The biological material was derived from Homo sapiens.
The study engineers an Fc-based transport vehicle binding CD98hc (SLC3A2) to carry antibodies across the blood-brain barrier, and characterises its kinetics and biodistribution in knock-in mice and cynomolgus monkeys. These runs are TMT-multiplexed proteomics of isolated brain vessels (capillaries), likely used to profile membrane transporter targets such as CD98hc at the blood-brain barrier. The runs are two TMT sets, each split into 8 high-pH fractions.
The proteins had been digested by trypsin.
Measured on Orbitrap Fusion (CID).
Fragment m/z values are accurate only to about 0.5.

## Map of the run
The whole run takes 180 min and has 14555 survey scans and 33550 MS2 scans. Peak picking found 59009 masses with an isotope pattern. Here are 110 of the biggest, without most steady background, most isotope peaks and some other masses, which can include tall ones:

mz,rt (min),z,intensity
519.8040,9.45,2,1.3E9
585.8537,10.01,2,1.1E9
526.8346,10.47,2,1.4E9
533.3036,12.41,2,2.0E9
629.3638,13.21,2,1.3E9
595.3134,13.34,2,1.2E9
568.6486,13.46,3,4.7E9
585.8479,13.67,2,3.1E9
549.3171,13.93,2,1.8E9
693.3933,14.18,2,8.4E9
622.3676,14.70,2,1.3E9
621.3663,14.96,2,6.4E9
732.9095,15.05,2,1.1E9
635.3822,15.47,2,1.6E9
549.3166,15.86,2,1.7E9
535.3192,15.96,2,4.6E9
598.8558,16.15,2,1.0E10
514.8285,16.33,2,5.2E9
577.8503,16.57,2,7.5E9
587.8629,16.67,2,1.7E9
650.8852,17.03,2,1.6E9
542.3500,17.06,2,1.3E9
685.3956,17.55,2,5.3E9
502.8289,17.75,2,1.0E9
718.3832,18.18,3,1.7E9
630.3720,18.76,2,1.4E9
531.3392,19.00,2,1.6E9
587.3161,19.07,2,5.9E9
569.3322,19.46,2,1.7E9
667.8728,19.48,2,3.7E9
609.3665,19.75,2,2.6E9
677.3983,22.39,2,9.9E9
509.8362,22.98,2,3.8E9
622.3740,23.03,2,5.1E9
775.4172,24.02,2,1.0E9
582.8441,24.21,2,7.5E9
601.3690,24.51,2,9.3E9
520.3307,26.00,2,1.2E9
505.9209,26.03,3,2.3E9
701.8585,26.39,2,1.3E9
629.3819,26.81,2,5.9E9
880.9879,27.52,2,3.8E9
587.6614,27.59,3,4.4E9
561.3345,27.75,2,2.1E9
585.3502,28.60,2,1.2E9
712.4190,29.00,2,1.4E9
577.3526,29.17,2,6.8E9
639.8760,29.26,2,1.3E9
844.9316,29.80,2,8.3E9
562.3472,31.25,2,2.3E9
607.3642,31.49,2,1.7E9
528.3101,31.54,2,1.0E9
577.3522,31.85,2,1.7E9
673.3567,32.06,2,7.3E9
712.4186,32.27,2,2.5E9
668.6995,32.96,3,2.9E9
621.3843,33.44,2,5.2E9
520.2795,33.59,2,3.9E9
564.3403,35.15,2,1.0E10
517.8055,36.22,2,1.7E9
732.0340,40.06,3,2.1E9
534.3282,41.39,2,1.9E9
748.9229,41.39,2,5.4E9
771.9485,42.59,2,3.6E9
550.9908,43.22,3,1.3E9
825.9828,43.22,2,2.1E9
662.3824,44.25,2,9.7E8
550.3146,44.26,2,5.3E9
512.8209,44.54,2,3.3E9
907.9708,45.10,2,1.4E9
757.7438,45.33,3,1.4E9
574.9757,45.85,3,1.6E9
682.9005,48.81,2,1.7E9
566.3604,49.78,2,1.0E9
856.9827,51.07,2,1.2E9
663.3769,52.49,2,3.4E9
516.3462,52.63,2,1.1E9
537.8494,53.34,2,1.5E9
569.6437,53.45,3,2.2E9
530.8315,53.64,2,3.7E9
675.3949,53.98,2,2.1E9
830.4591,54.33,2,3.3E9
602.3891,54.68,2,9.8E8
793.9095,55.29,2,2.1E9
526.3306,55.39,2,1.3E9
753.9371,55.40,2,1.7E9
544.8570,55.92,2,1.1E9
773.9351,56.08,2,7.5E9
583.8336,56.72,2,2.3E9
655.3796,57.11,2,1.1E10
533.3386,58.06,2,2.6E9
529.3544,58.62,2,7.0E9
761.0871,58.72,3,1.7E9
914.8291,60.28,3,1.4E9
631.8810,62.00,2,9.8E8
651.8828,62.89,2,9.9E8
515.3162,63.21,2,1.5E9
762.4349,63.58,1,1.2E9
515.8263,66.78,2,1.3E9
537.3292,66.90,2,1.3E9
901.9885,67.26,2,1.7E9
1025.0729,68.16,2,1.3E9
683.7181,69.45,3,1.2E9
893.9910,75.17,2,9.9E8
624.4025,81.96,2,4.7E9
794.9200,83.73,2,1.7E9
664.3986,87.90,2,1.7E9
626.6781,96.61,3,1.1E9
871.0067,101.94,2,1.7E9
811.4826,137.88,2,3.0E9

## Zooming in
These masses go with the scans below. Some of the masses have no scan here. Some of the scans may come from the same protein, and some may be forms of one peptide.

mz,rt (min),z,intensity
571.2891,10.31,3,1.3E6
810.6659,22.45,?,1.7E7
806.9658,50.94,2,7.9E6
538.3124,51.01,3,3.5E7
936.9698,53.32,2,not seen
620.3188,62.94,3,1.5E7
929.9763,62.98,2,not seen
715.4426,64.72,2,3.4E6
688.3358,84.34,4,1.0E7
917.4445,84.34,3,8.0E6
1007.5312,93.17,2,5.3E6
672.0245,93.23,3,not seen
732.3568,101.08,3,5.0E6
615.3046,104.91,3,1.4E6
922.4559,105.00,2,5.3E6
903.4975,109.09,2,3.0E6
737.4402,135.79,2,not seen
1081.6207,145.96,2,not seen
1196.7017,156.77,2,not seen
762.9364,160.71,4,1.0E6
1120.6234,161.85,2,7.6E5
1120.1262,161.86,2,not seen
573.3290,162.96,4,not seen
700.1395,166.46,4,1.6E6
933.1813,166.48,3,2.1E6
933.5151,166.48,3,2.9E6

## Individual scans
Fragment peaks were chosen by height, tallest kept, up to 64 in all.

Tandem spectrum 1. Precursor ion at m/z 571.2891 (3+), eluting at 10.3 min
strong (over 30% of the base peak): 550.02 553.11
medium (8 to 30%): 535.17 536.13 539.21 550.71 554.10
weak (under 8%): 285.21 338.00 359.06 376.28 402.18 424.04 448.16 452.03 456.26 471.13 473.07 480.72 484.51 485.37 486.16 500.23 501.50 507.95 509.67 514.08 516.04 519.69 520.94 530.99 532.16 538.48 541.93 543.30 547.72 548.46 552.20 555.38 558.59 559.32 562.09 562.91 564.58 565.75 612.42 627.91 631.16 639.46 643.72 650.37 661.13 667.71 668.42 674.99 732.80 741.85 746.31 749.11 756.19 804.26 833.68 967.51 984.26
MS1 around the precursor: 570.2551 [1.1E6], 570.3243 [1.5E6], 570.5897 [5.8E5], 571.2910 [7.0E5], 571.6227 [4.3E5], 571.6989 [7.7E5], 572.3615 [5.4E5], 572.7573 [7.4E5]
Marked peaks: nothing assigned
Hits: unknown

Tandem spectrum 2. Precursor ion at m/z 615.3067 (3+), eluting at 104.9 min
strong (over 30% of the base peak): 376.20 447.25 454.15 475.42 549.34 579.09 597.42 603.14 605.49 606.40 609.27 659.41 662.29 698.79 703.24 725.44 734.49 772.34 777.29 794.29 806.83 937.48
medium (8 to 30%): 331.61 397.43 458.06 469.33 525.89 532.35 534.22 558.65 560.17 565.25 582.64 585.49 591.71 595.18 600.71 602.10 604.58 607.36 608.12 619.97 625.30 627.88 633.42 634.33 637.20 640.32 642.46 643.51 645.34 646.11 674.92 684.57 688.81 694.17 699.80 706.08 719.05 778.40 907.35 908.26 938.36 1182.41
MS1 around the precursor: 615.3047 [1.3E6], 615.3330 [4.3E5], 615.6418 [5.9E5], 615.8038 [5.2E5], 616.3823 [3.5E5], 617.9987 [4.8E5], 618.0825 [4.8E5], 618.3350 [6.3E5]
Marked peaks:
y5 565.25
y6 +P 662.29
y6^2 331.61
y7 +D 777.29
y8 +C(cam) 937.48
y8^2 469.33
y9^2 +L 525.89
y10^2 +C(cam) 605.49
b4 634.33
b5 +C(cam) 794.29
b6 +L 907.35
b7^2 +C(cam) 534.22
b8 +D 1182.41
b8^2 591.71
b9^2 +P 640.32
b11^2 +GL 725.44
b12^2 +Y 806.83
y6-17 645.34
precursor-18^3 609.27
y7 isotope 778.40
y8 isotope 938.36
Hits:
1) (tmt)-LYGAC(cam)LC(cam)DPGLYGR [0.90]
Source protein: Multiple epidermal growth factor-like domains protein 6 (MEGF6, O75095)

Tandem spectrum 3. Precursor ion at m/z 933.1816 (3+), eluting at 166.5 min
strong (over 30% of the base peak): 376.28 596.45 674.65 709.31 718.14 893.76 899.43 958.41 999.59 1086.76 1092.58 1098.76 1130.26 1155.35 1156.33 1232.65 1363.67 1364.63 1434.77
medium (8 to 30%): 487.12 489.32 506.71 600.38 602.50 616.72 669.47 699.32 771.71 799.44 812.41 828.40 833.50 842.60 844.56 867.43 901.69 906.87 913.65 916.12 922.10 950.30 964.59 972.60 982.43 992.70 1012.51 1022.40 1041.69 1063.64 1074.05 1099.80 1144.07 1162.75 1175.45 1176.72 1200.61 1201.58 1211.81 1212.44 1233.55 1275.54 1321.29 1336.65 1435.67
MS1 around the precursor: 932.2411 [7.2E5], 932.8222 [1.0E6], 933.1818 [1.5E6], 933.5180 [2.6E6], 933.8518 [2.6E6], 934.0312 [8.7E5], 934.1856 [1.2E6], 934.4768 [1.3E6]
Marked peaks:
y1 +K(tmt) 376.28
y2 +L 489.32
y3 +I 602.50
y5 +EI 844.56
y6 +Q 972.60
y7 +N 1086.76
y8 +N 1200.61
y9^2 +H 669.47
y10 +P 1434.77
y10^2 718.14
y12^2 +GM 812.41
y13^2 +Y 893.76
y14^2 +L 950.30
b4 600.38
b5 +V 699.32
b6 +E 828.40
b7 +A 899.43
b8 +L 1012.51
b10 +YG 1232.65
b10^2 616.72
b11 +M 1363.67
b13^2 +PH 799.44
b15^2 +NN 913.65
b18^2 +QEI 1098.76
b19^2 +I 1155.35
b20^2 +L 1211.81
b3 or y6^2 487.12
y8 isotope 1201.58
b10 isotope 1233.55
b11 isotope 1364.63
y10 isotope 1435.67
Hits:
1) (tmt)-AADLVEALYGMPHNNQEIILK(tmt) [0.99]
Source protein: Transcription factor COE3 (EBF3, Q9H4W6) (or a close relative)

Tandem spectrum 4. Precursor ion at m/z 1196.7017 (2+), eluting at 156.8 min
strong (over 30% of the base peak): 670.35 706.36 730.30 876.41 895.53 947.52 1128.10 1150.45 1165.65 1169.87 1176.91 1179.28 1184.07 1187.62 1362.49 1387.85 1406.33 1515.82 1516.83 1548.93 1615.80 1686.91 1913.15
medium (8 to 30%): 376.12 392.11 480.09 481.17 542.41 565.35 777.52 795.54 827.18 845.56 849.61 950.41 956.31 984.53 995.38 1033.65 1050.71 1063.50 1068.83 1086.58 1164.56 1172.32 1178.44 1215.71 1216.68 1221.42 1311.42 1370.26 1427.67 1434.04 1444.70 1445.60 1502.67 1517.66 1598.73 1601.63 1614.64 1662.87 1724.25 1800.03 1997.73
Marked peaks:
y1 +K(tmt) 376.12
y4 +QLL 730.30
y5 +N(deam) 845.56
y10 1445.60
y11 +A 1516.83
y12 +V 1615.80
y13 +A 1686.91
y14 +L 1800.03
y15 +L 1913.15
b2 +(tmt)-HI 480.09
b4 +LL 706.36
b5 +A 777.52
b6 +V 876.41
b7 +A 947.52
b13 1662.87
y10-18 1427.67
y12-17 1598.73
a3 565.35
a8 1033.65
precursor-18^2 1187.62
y11 isotope 1517.66
Hits:
1) (tmt)-HILLAVANDEELN(deam)QLLK(tmt) [0.85]
Source protein: Core histone macro-H2A.1 (MACROH2A1, O75367) (or a close relative)

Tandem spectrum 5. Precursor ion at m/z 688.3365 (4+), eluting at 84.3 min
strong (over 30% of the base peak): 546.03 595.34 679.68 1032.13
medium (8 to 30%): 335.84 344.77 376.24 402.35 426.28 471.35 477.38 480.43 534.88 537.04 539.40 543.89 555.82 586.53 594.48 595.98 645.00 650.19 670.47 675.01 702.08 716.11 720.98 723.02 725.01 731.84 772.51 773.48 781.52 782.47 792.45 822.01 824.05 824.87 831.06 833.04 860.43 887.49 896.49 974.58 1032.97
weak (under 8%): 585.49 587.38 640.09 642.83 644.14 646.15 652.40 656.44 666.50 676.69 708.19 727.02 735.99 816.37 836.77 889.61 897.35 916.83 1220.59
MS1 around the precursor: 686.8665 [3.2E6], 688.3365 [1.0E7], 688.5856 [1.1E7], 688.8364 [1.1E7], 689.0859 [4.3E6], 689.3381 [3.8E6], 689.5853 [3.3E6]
Marked peaks:
y1 +K(tmt) 376.24
y2 +T 477.38
y4^2 +PN 344.77
y5^2 +D 402.35
y6^2 +R 480.43
y7^2 +M 546.03
y8^2 +V 595.34
y9^2 +V 645.00
y10^2 +C(cam) 725.01
y11^2 +D 782.47
y12^2 +T 833.04
y12^3 555.82
y13^2 +L 889.61
y16^3 +WGT 708.19
b9^2 543.89
b10^2 +T 594.48
b12^2 +DC(cam) 731.84
b13^2 +V 781.52
b14^2 +V 831.06
b15^2 +M 896.49
b16^2 +R 974.58
b16^3 650.19
b17^2 +D 1032.13
b18^3 +P 720.98
y4-18 670.47
b10-18^2 585.49
b11-18^2 642.83
b12-18^2 723.02
b13-18^2 772.51
b14-18^2 822.01
b15-18^2 887.49
Hits:
1) SHFEQWGTLTDC(cam)VVMRDPNTK(tmt) [0.99]
Source protein: Heterogeneous nuclear ribonucleoprotein A1 (HNRNPA1, P09651) (or a close relative)

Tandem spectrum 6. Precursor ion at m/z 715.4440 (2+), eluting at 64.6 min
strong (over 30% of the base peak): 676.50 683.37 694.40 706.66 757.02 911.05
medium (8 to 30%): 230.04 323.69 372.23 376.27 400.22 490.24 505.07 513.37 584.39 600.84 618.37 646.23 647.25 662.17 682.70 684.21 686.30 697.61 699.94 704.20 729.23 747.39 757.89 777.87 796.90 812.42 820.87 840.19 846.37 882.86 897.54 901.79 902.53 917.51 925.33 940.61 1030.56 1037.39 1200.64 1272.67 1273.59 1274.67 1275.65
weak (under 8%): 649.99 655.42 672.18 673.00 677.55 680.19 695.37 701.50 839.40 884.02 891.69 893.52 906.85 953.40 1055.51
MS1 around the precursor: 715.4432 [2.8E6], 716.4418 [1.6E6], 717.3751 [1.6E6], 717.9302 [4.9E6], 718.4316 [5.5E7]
Marked peaks:
y1 +K(tmt) 376.27
y2 +N 490.24
y3 +Q 618.37
y4 +E 747.39
y5 +V 846.37
y6 +A 917.51
y7 +L 1030.56
b2 +(tmt)-GI 400.22
b3 +L 513.37
b4 +A 584.39
b5 +V 683.37
b6 +E 812.42
b7 +Q 940.61
a2 372.23
a5 655.42
precursor-18^2 706.66
b5 isotope 684.21
Hits:
1) (tmt)-GILAVEQNK(tmt) [0.99]
Source protein: WD repeat and FYVE domain-containing protein 3 (WDFY3, Q8IZQ1)

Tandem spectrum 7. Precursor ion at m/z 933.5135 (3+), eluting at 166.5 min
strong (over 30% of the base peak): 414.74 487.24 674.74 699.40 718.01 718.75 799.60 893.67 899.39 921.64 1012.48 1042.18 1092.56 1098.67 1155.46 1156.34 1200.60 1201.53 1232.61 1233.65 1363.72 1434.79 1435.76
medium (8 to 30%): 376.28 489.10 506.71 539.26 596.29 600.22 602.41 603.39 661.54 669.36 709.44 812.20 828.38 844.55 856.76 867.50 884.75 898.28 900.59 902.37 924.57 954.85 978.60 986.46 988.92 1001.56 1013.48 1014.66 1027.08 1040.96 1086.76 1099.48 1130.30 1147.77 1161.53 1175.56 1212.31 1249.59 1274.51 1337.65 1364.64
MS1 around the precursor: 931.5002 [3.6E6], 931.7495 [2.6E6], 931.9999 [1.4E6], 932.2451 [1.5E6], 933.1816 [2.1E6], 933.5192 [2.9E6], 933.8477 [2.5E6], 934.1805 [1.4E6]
Marked peaks:
y1 +K(tmt) 376.28
y3 +IL 602.41
y5 +EI 844.55
y7 +NQ 1086.76
y8 +N 1200.60
y9 +H 1337.65
y9^2 669.36
y10 +P 1434.79
y10^2 718.01
y12^2 +GM 812.20
y13^2 +Y 893.67
y20^2 1249.59
b3 +(tmt)-AAD 487.24
b4 +L 600.22
b5 +V 699.40
b6 +E 828.38
b7 +A 899.39
b8 +L 1012.48
b9 +Y 1175.56
b10 +G 1232.61
b11 +M 1363.72
b13^2 +PH 799.60
b14^2 +N 856.76
b17^2 +NQE 1042.18
b18^2 +I 1098.67
b19^2 +I 1155.46
y16-18^2 1040.96
b7 isotope 900.59
b8 isotope 1013.48
b10 isotope 1233.65
b11 isotope 1364.64
y10 isotope 1435.76
Hits:
1) (tmt)-AADLVEALYGMPHNNQEIILK(tmt) picked at isotope +1 [0.98]
Source protein: Transcription factor COE3 (EBF3, Q9H4W6) (or a close relative)

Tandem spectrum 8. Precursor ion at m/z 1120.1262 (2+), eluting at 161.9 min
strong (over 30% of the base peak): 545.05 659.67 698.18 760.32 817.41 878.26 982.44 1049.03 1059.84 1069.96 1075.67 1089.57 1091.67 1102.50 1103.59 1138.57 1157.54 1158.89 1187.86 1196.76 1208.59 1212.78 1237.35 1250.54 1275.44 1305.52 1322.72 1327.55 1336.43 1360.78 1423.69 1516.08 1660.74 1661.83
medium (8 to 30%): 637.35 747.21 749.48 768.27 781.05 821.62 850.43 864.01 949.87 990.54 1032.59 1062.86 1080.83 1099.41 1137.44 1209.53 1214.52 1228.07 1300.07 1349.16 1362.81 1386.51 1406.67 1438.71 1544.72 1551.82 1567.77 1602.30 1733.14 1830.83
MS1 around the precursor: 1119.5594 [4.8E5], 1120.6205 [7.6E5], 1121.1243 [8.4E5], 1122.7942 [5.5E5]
Marked peaks:
y5 760.32
y6 +G 817.41
y9 +ALT 1102.50
y11 +LF 1362.81
y14 +AVQ 1660.74
b5 749.48
b7 +QL 990.54
b8 +F 1137.44
b9 +A 1208.59
b9 isotope 1209.53
y14 isotope 1661.83
Hits:
1) (tmt)-AYDAVQLFALTGPAESK(tmt) [0.90]
Source protein: Guanine nucleotide-binding protein G(z) subunit alpha (GNAZ, P19086)

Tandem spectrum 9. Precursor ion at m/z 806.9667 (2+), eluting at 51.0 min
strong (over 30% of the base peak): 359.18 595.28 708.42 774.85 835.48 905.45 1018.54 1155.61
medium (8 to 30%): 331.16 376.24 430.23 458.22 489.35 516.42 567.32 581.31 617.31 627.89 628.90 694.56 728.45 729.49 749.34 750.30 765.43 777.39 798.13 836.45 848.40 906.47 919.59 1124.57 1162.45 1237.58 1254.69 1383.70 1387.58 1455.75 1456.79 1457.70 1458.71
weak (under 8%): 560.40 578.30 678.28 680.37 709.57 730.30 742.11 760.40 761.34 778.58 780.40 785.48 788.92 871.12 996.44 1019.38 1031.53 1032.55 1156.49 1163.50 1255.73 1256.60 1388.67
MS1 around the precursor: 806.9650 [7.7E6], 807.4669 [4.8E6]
Marked peaks:
y1 +K(tmt) 376.24
y2 +L 489.35
y3 +A 560.40
y4 +G 617.31
y5 +C(cam) 777.39
y6 +A 848.40
y7 +G 905.45
y8 +L 1018.54
y9 +H 1155.61
y10 +V 1254.69
y10^2 627.89
b1 +(tmt)-E 359.18
b2 +V 458.22
b3 +H 595.28
b4 +L 708.42
b5 +G 765.43
b6 +A 836.45
b7 +C(cam) 996.44
b9 +GA 1124.57
b10 +L 1237.58
y5-17 760.40
a1 331.16
a2 430.23
a3 567.32
a4 680.37
precursor-18^2 798.13
b4 isotope 709.57
y5 isotope 778.58
y7 isotope 906.47
y8 isotope 1019.38
y9 isotope 1156.49
y10 isotope 1255.73
Hits:
1) (tmt)-EVHLGAC(cam)GALK(tmt) [0.99]
Source protein: Catenin delta-1 (CTNND1, O60716)

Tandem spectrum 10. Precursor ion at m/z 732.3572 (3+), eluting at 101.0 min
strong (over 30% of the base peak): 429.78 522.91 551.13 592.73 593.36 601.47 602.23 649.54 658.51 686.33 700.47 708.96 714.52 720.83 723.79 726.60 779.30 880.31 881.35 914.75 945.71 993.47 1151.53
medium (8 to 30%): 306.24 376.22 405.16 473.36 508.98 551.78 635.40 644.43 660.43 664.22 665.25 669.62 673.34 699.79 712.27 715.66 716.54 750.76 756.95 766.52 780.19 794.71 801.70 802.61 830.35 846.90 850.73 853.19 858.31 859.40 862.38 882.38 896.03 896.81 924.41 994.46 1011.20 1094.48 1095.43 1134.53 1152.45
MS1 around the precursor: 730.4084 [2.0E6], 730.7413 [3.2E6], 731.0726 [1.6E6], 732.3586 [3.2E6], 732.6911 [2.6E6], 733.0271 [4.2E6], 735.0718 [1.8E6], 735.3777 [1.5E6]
Marked peaks:
y2 +MR 306.24
y3 +V 405.16
y5 +C(cam)V 664.22
y6 +D 779.30
y7 +T 880.31
y8 +L 993.47
y9 +T 1094.48
y10 +G 1151.53
y11^2 +W 669.62
b5 858.31
b5^2 429.78
b6^2 +W 522.91
b9^2 +GTL 658.51
b10^2 +T 708.96
b11^2 +D 766.52
b13^2 +C(cam)V 896.03
b14^2 +V 945.71
b15^2 +M 1011.20
y10-17 1134.53
y11-18^2 660.43
b4-18 712.27
b10-18^2 699.79
y7-18 or y14-18^2 862.38
precursor-18^3 726.60
y5 isotope 665.25
y6 isotope 780.19
b5 isotope 859.40
y7 isotope 881.35
y8 isotope 994.46
y9 isotope 1095.43
y10 isotope 1152.45
Hits:
1) (tmt)-SHFEQWGTLTDC(cam)VVMR [0.99]
Source protein: Heterogeneous nuclear ribonucleoprotein A1 (HNRNPA1, P09651) (or a close relative)

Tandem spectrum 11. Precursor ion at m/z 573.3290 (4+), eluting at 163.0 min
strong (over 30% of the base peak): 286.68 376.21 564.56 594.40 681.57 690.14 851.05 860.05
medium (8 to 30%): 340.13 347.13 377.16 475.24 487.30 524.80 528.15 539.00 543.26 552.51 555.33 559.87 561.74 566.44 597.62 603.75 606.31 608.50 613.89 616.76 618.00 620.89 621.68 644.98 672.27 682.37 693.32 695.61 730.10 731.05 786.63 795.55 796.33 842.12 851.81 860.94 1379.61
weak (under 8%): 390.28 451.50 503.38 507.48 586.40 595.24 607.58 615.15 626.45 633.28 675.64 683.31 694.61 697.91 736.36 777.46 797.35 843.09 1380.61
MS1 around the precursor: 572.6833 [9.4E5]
Marked peaks:
y1 +K(tmt) 376.21
y2 +V 475.24
y3^2 +P 286.68
y8^2 594.40
y9^2 +T 644.98
y10^2 +T 695.61
b4 672.27
b9^2 552.51
b11 +FE 1379.61
b11^2 690.14
b13^2 +PL 795.55
b14^2 +E 860.05
y3-17 555.33
b9-18^2 543.26
b11-18^2 681.57
b12-18^2 730.10
b13-18^2 786.63
b14-18^2 851.05
y1 isotope 377.16
b11 isotope 1380.61
Hits:
1) (tmt)-LESLSAATTFEPLEPVK(tmt) [0.99]
Source protein: Nuclear pore complex protein Nup93 (NUP93, Q8N1F7)

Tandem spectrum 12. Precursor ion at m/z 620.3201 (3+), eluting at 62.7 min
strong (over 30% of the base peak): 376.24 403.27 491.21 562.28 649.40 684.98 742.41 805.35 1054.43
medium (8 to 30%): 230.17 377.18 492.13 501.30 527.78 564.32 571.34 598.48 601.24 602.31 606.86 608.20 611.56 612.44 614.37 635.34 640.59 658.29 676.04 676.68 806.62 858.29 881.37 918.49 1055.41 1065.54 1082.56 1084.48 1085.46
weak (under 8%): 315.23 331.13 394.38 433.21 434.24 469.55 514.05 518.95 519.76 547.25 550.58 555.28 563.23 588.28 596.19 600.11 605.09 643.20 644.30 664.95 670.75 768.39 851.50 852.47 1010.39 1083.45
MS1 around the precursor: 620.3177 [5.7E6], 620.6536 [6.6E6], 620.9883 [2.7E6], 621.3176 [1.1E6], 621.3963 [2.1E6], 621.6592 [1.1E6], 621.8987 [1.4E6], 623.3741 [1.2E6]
Marked peaks:
y1 +K(tmt) 376.24
y2 +D 491.21
y3 +A 562.28
y5 +WG 805.35
y5^2 403.27
y7^2 +PV 501.30
y13^3 571.34
b7 858.29
b9 +PV 1054.43
b9^2 527.78
b11^2 +WG 649.40
b12^2 +A 684.98
b13^2 +D 742.41
y4-18 601.24
precursor-18^3 614.37
y1 isotope 377.18
y2 isotope 492.13
y3 isotope 563.23
b9 isotope 1055.41
Hits:
1) FVIHC(cam)NSPVWGADK(tmt) [0.99]
Source protein: Core histone macro-H2A.1 (MACROH2A1, O75367)

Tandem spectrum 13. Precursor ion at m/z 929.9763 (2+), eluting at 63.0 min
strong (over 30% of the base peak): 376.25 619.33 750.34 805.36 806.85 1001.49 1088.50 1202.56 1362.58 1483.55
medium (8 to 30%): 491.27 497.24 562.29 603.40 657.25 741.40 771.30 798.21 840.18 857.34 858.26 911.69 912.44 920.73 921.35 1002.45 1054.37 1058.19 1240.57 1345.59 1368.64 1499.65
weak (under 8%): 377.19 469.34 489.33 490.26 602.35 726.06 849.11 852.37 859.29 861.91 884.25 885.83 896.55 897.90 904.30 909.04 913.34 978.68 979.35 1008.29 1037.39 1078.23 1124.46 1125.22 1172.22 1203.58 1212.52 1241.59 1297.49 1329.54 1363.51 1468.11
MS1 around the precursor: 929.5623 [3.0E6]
Same neutral mass as scan 12, in a different charge state and at about the same time. Shared peaks include scan 12's b7, b9, y1, y2, y3 and y5.
Marked peaks:
y1 +K(tmt) 376.25
y2 +D 491.27
y3 +A 562.29
y4 +G 619.33
y5 +W 805.36
y6 +V 904.30
y7 +P 1001.49
y8 +S 1088.50
y9 +N 1202.56
y10 +C(cam) 1362.58
y11 +H 1499.65
y11^2 750.34
y12^2 +I 806.85
b4 497.24
b5 +C(cam) 657.25
b6 +N 771.30
b7 +S 858.26
b9 +PV 1054.37
b10 +W 1240.57
b11 +G 1297.49
b12 +A 1368.64
b13 +D 1483.55
y10-17 1345.59
y11-18^2 741.40
b9-17 1037.39
a10 1212.52
precursor-18^2 920.73
y1 isotope 377.19
b7 isotope 859.29
y7 isotope 1002.45
y9 isotope 1203.58
b10 isotope 1241.59
y10 isotope 1363.51
Hits:
1) FVIHC(cam)NSPVWGADK(tmt) [0.99]
Source protein: Core histone macro-H2A.1 (MACROH2A1, O75367)

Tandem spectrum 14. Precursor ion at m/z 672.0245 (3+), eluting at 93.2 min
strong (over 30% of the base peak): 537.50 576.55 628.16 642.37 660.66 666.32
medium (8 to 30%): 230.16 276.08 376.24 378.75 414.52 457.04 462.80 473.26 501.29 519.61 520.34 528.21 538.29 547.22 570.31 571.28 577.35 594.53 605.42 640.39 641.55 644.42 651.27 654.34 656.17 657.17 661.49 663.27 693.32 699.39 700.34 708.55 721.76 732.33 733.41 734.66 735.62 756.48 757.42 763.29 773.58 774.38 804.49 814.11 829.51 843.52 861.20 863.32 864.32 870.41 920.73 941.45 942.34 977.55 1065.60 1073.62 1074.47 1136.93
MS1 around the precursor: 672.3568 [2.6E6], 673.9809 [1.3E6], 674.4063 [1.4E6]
Marked peaks:
y2 +TR 276.08
y5 +GTL 547.22
y7 +AN 732.33
y8 +M 863.32
y10 +PL 1073.62
y10^2 537.50
y11^2 +N 594.53
y16^2 843.52
b5 756.48
b7 +AN 941.45
b9^2 +PL 576.55
b16^2 920.73
y4-17 473.26
precursor-18^3 666.32
y8 isotope 864.32
b7 isotope 942.34
Hits:
1) (tmt)-VSPQDANPLMANGTLTR [0.99]
Source protein: Catenin delta-1 (CTNND1, O60716)

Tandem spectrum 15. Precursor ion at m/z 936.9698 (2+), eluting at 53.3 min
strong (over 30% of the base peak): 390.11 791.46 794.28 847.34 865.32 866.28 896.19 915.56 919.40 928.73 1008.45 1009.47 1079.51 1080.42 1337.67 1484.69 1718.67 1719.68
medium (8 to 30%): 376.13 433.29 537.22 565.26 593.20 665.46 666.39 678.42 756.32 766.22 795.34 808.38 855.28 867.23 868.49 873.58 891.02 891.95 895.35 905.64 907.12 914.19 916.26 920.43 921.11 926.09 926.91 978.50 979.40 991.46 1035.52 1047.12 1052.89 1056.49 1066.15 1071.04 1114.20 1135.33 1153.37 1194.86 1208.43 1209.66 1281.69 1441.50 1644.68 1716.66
Marked peaks:
y1 +K(tmt) 376.13
y3 +C(cam)G 593.20
y5 +SQ 808.38
y6 +G 865.32
y7 +I 978.50
y8 +T 1079.51
y9 +E 1208.43
b1 +(tmt)-C(cam) 390.11
b2 +F 537.22
b4 +QE 794.28
b5 +T 895.35
b6 +I 1008.45
b6-17 991.46
a4 766.22
y2 or y6^2 433.29
precursor-17^2 928.73
b4 isotope 795.34
Hits:
1) (tmt)-C(cam)FQETIGSQC(cam)GK(tmt) [0.99]
Source protein: Latent-transforming growth factor beta-binding protein 1 (LTBP1, Q14766)

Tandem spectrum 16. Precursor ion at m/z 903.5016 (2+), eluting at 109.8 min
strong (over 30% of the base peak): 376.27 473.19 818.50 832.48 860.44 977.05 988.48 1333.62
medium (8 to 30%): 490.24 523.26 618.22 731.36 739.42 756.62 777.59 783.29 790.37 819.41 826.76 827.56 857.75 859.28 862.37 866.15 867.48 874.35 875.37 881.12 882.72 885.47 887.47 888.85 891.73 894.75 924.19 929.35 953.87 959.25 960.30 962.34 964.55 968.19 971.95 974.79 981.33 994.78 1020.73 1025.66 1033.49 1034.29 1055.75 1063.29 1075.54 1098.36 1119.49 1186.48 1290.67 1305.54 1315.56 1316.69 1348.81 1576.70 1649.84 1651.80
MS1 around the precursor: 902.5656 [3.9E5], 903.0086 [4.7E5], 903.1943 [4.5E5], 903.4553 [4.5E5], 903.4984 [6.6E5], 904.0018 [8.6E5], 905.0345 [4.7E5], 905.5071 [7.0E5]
Marked peaks:
y1 +K(tmt) 376.27
y2 +P 473.19
y5 +PTF 818.50
y7 +EQ 1075.54
y9 +C(cam)I 1348.81
b3 +(tmt)-DIC(cam) 618.22
b4 +I 731.36
b5 +E 860.44
b6 +Q 988.48
b8 +PT 1186.48
b9 +F 1333.62
b9-18 1315.56
precursor-18^2 894.75
y5 isotope 819.41
b9-18 isotope 1316.69
Hits:
1) (tmt)-DIC(cam)IEQPTFPK(tmt) [0.99]
Source protein: Nipped-B-like protein (NIPBL, Q6KC79)

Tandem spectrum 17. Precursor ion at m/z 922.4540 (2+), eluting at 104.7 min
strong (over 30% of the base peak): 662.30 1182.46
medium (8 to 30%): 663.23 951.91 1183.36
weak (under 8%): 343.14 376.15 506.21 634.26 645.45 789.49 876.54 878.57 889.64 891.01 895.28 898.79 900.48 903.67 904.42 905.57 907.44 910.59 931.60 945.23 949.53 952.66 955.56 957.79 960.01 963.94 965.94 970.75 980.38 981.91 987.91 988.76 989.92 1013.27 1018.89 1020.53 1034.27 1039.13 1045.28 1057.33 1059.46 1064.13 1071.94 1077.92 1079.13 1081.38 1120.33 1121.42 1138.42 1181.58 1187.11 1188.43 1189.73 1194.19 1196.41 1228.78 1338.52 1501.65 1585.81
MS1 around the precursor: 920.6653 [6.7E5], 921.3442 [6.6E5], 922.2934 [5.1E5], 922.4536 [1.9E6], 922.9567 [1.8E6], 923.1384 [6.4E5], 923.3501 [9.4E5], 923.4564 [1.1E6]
The same neutral mass as scan 2, in a different charge state and at about the same time. Shared peaks include scan 2's b4, b6, b8 and y6.
Marked peaks:
y6 662.30
y12 1338.52
y13 +Y 1501.65
b1 +(tmt)-L 343.14
b2 +Y 506.21
b4 +GA 634.26
b6 +C(cam)L 907.44
b8 +C(cam)D 1182.46
y6 isotope 663.23
b8 isotope 1183.36
Hits:
1) (tmt)-LYGAC(cam)LC(cam)DPGLYGR [0.90]
Source protein: Multiple epidermal growth factor-like domains protein 6 (MEGF6, O75095)

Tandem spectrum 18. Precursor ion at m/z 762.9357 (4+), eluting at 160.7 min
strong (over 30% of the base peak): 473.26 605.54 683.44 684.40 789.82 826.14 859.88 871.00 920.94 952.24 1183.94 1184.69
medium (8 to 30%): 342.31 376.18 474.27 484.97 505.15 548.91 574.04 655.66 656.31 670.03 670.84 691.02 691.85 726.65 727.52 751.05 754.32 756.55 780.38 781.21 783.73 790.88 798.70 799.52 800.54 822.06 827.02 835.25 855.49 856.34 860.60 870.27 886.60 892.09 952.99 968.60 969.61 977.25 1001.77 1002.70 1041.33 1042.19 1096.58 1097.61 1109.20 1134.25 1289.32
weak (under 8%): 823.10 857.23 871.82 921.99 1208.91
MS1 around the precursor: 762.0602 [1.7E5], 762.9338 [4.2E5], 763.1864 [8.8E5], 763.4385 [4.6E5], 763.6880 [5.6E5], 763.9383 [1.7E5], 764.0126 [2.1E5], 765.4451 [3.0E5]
Marked peaks:
y1 +K(tmt) 376.18
y2 +P 473.26
y4 +PI 683.44
y4^2 342.31
y8^2 574.04
y9^2 +Y 655.66
y10^2 +A 691.02
y13^2 +GSA 798.70
y14^2 +D 856.34
y15^2 +E 920.94
y16^2 +L 977.25
y17^2 +Q 1041.33
y18^2 +I 1097.61
b6 855.49
b7 +I 968.60
b8 +Q 1096.58
b9^2 +L 605.54
b14^2 835.25
b16^2 +AY 952.24
b17^2 +V 1001.77
b19^2 +QH 1134.25
b20^2 +V 1183.94
b14-18^2 826.14
y2 isotope 474.27
y4 isotope 684.40
b7 isotope 969.61
Hits:
1) (tmt)-LIDGQVIQLEDGSAAYVQHVPIPK(tmt) [0.99]
Source protein: Zinc finger protein 143 (ZNF143, P52747)

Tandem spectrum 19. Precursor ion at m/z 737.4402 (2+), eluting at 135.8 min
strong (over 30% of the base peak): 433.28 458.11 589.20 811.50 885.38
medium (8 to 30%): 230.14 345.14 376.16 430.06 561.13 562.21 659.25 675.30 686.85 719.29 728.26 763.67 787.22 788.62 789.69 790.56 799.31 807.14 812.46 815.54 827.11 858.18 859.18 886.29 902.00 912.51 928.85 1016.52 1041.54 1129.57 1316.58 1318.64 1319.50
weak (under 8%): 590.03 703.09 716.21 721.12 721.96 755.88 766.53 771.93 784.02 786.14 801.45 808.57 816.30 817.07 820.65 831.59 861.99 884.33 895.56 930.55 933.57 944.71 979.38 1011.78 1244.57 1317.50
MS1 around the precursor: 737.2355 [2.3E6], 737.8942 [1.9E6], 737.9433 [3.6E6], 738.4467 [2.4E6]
Marked peaks:
y1 +K(tmt) 376.16
y2 +G 433.28
y3 +E 562.21
y4 +L 675.30
y6 +PL 885.38
y7 +M 1016.52
y8 +L 1129.57
b1 +(tmt)-D 345.14
b2 +L 458.11
b3 +M 589.20
b5 +PL 799.31
b6 +L 912.51
b7 +E 1041.54
a2 430.06
a3 561.13
precursor-18^2 728.26
b3 isotope 590.03
y6 isotope 886.29
Hits:
1) (tmt)-DLMPLLEGK(tmt) [0.99]
Source protein: Steryl-sulfatase (STS, P08842)

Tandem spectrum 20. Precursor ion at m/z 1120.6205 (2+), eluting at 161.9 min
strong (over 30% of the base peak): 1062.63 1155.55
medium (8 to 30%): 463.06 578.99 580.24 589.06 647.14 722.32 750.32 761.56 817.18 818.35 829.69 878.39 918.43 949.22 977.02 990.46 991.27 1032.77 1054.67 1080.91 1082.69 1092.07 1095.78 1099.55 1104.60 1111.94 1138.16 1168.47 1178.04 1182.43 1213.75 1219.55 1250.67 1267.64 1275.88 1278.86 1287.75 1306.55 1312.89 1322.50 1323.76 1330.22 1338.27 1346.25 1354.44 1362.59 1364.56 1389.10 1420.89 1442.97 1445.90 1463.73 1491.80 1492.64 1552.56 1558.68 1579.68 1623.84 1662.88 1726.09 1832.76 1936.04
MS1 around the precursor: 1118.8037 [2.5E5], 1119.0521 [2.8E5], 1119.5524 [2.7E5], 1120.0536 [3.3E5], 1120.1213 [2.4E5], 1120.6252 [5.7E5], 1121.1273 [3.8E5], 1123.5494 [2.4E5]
Marked peaks:
y7 918.43
y11 1362.59
y12 +Q(deam) 1491.80
b6 878.39
b12-17 1463.73
y12 isotope 1492.64
Hits:
1) (tmt)-AYDAVQ(deam)LFALTGPAESK(tmt) [0.35]
Source protein: Guanine nucleotide-binding protein G(z) subunit alpha (GNAZ, P19086), if the peptide is right

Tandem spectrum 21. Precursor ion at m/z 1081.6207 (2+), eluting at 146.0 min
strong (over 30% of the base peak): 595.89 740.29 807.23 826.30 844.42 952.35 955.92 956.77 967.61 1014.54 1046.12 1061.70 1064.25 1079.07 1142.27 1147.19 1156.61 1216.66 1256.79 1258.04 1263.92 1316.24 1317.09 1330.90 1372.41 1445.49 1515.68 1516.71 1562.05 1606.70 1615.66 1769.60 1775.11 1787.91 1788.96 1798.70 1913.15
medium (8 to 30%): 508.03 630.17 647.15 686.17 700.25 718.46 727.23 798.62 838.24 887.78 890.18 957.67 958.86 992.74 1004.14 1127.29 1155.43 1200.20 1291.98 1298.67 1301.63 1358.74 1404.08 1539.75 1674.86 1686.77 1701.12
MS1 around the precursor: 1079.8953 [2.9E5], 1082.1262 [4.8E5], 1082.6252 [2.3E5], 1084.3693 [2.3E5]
Marked peaks:
y5 844.42
y9 1330.90
y11 +AN 1515.68
b6 647.15
b7 +A 718.46
y16-18^2 1004.14
b12-17 1301.63
Hits:
1) HILLAVANDEELNQLLK(tmt) [0.75]
Source protein: Core histone macro-H2A.1 (MACROH2A1, O75367) (or a close relative), if the peptide is right

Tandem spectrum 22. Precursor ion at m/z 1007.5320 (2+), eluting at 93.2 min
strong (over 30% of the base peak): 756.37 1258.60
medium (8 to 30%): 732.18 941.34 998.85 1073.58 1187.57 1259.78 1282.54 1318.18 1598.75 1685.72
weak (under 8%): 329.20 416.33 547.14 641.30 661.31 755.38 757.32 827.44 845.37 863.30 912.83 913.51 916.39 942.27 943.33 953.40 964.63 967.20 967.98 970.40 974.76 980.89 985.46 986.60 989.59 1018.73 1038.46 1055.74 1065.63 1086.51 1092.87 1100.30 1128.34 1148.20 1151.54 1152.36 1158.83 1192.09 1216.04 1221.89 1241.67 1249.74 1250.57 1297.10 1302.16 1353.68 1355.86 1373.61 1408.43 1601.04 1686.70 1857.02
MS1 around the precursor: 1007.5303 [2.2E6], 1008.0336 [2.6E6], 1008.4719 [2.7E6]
The same neutral mass as scan 14, at another charge and at about the same time. Shared peaks include that scan's b5, b7, y5, y7, y8 and y10.
Marked peaks:
y5 547.14
y6 +N 661.31
y7 +A 732.18
y8 +M 863.30
y10 +PL 1073.58
y11 +N 1187.57
y12 +A 1258.60
y13 +D 1373.61
y15 +PQ 1598.75
y16 +S 1685.72
b1 +(tmt)-V 329.20
b2 +S 416.33
b4 +PQ 641.30
b5 +D 756.37
b6 +A 827.44
b7 +N 941.34
b8 +P 1038.46
b9 +L 1151.54
b10 +M 1282.54
b11 +A 1353.68
y8-18 845.37
y12-17 1241.67
a7 913.51
b5 isotope 757.32
b7 isotope 942.27
b9 isotope 1152.36
y12 isotope 1259.78
y16 isotope 1686.70
Hits:
1) (tmt)-VSPQDANPLMANGTLTR [0.99]
Source protein: Catenin delta-1 (CTNND1, O60716)

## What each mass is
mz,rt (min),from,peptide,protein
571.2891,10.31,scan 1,unlabelled,-
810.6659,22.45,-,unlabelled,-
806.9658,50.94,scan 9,(tmt)-EVHLGAC(cam)GALK(tmt),CTNND1
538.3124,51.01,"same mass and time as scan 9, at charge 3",(tmt)-EVHLGAC(cam)GALK(tmt),CTNND1
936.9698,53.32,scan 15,(tmt)-C(cam)FQETIGSQC(cam)GK(tmt),LTBP1
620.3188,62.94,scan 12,FVIHC(cam)NSPVWGADK(tmt),MACROH2A1
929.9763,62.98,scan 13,FVIHC(cam)NSPVWGADK(tmt),MACROH2A1
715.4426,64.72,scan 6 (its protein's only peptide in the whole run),(tmt)-GILAVEQNK(tmt),WDFY3 (rests on one peptide)
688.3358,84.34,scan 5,SHFEQWGTLTDC(cam)VVMRDPNTK(tmt),HNRNPA1 (or a close relative)
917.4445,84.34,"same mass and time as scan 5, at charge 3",SHFEQWGTLTDC(cam)VVMRDPNTK(tmt),HNRNPA1 (or a close relative)
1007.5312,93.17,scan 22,(tmt)-VSPQDANPLMANGTLTR,CTNND1
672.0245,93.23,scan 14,(tmt)-VSPQDANPLMANGTLTR,CTNND1
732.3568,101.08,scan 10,(tmt)-SHFEQWGTLTDC(cam)VVMR,HNRNPA1 (or a close relative)
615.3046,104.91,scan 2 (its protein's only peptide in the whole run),(tmt)-LYGAC(cam)LC(cam)DPGLYGR,MEGF6 (rests on one peptide)
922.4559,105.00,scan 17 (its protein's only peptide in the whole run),(tmt)-LYGAC(cam)LC(cam)DPGLYGR,MEGF6 (rests on one peptide)
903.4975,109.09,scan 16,(tmt)-DIC(cam)IEQPTFPK(tmt),NIPBL
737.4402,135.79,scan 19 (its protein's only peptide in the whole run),(tmt)-DLMPLLEGK(tmt),STS (rests on one peptide)
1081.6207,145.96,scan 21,HILLAVANDEELNQLLK(tmt) (uncertain),"MACROH2A1 (or a close relative), if the peptide is right"
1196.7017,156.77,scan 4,(tmt)-HILLAVANDEELN(deam)QLLK(tmt),MACROH2A1 (or a close relative)
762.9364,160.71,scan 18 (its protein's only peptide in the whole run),(tmt)-LIDGQVIQLEDGSAAYVQHVPIPK(tmt),ZNF143 (rests on one peptide)
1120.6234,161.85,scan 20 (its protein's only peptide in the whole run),(tmt)-AYDAVQ(deam)LFALTGPAESK(tmt) (only a guess),"GNAZ, if the peptide is right (rests on one peptide)"
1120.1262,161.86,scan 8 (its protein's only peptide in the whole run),(tmt)-AYDAVQLFALTGPAESK(tmt),GNAZ (rests on one peptide)
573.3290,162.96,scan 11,(tmt)-LESLSAATTFEPLEPVK(tmt),NUP93
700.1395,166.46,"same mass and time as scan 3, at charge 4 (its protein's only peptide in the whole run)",(tmt)-AADLVEALYGMPHNNQEIILK(tmt),EBF3 (or a close relative) (rests on one peptide)
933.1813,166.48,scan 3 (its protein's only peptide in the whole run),(tmt)-AADLVEALYGMPHNNQEIILK(tmt),EBF3 (or a close relative) (rests on one peptide)
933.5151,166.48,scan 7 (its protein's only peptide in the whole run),(tmt)-AADLVEALYGMPHNNQEIILK(tmt) picked at isotope +1,EBF3 (or a close relative) (rests on one peptide)

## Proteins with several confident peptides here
- Scans 4, 12 and 13: 2 peptides of Core histone macro-H2A.1 (MACROH2A1, O75367). These scans cover residues 80-96 and 269-282 of its 369 residues. 1 of the peptides could also come from a close relative. Scan 21 may belong here too.
- Scans 5 and 10: 2 peptides of Heterogeneous nuclear ribonucleoprotein A1 (HNRNPA1, P09651). These scans cover residues 32-52 of its 372 residues. Each could also come from a close relative.
- Scans 9, 14 and 22: 2 peptides of Catenin delta-1 (CTNND1, O60716). These scans cover residues 46-62 and 423-433 of its 968 residues.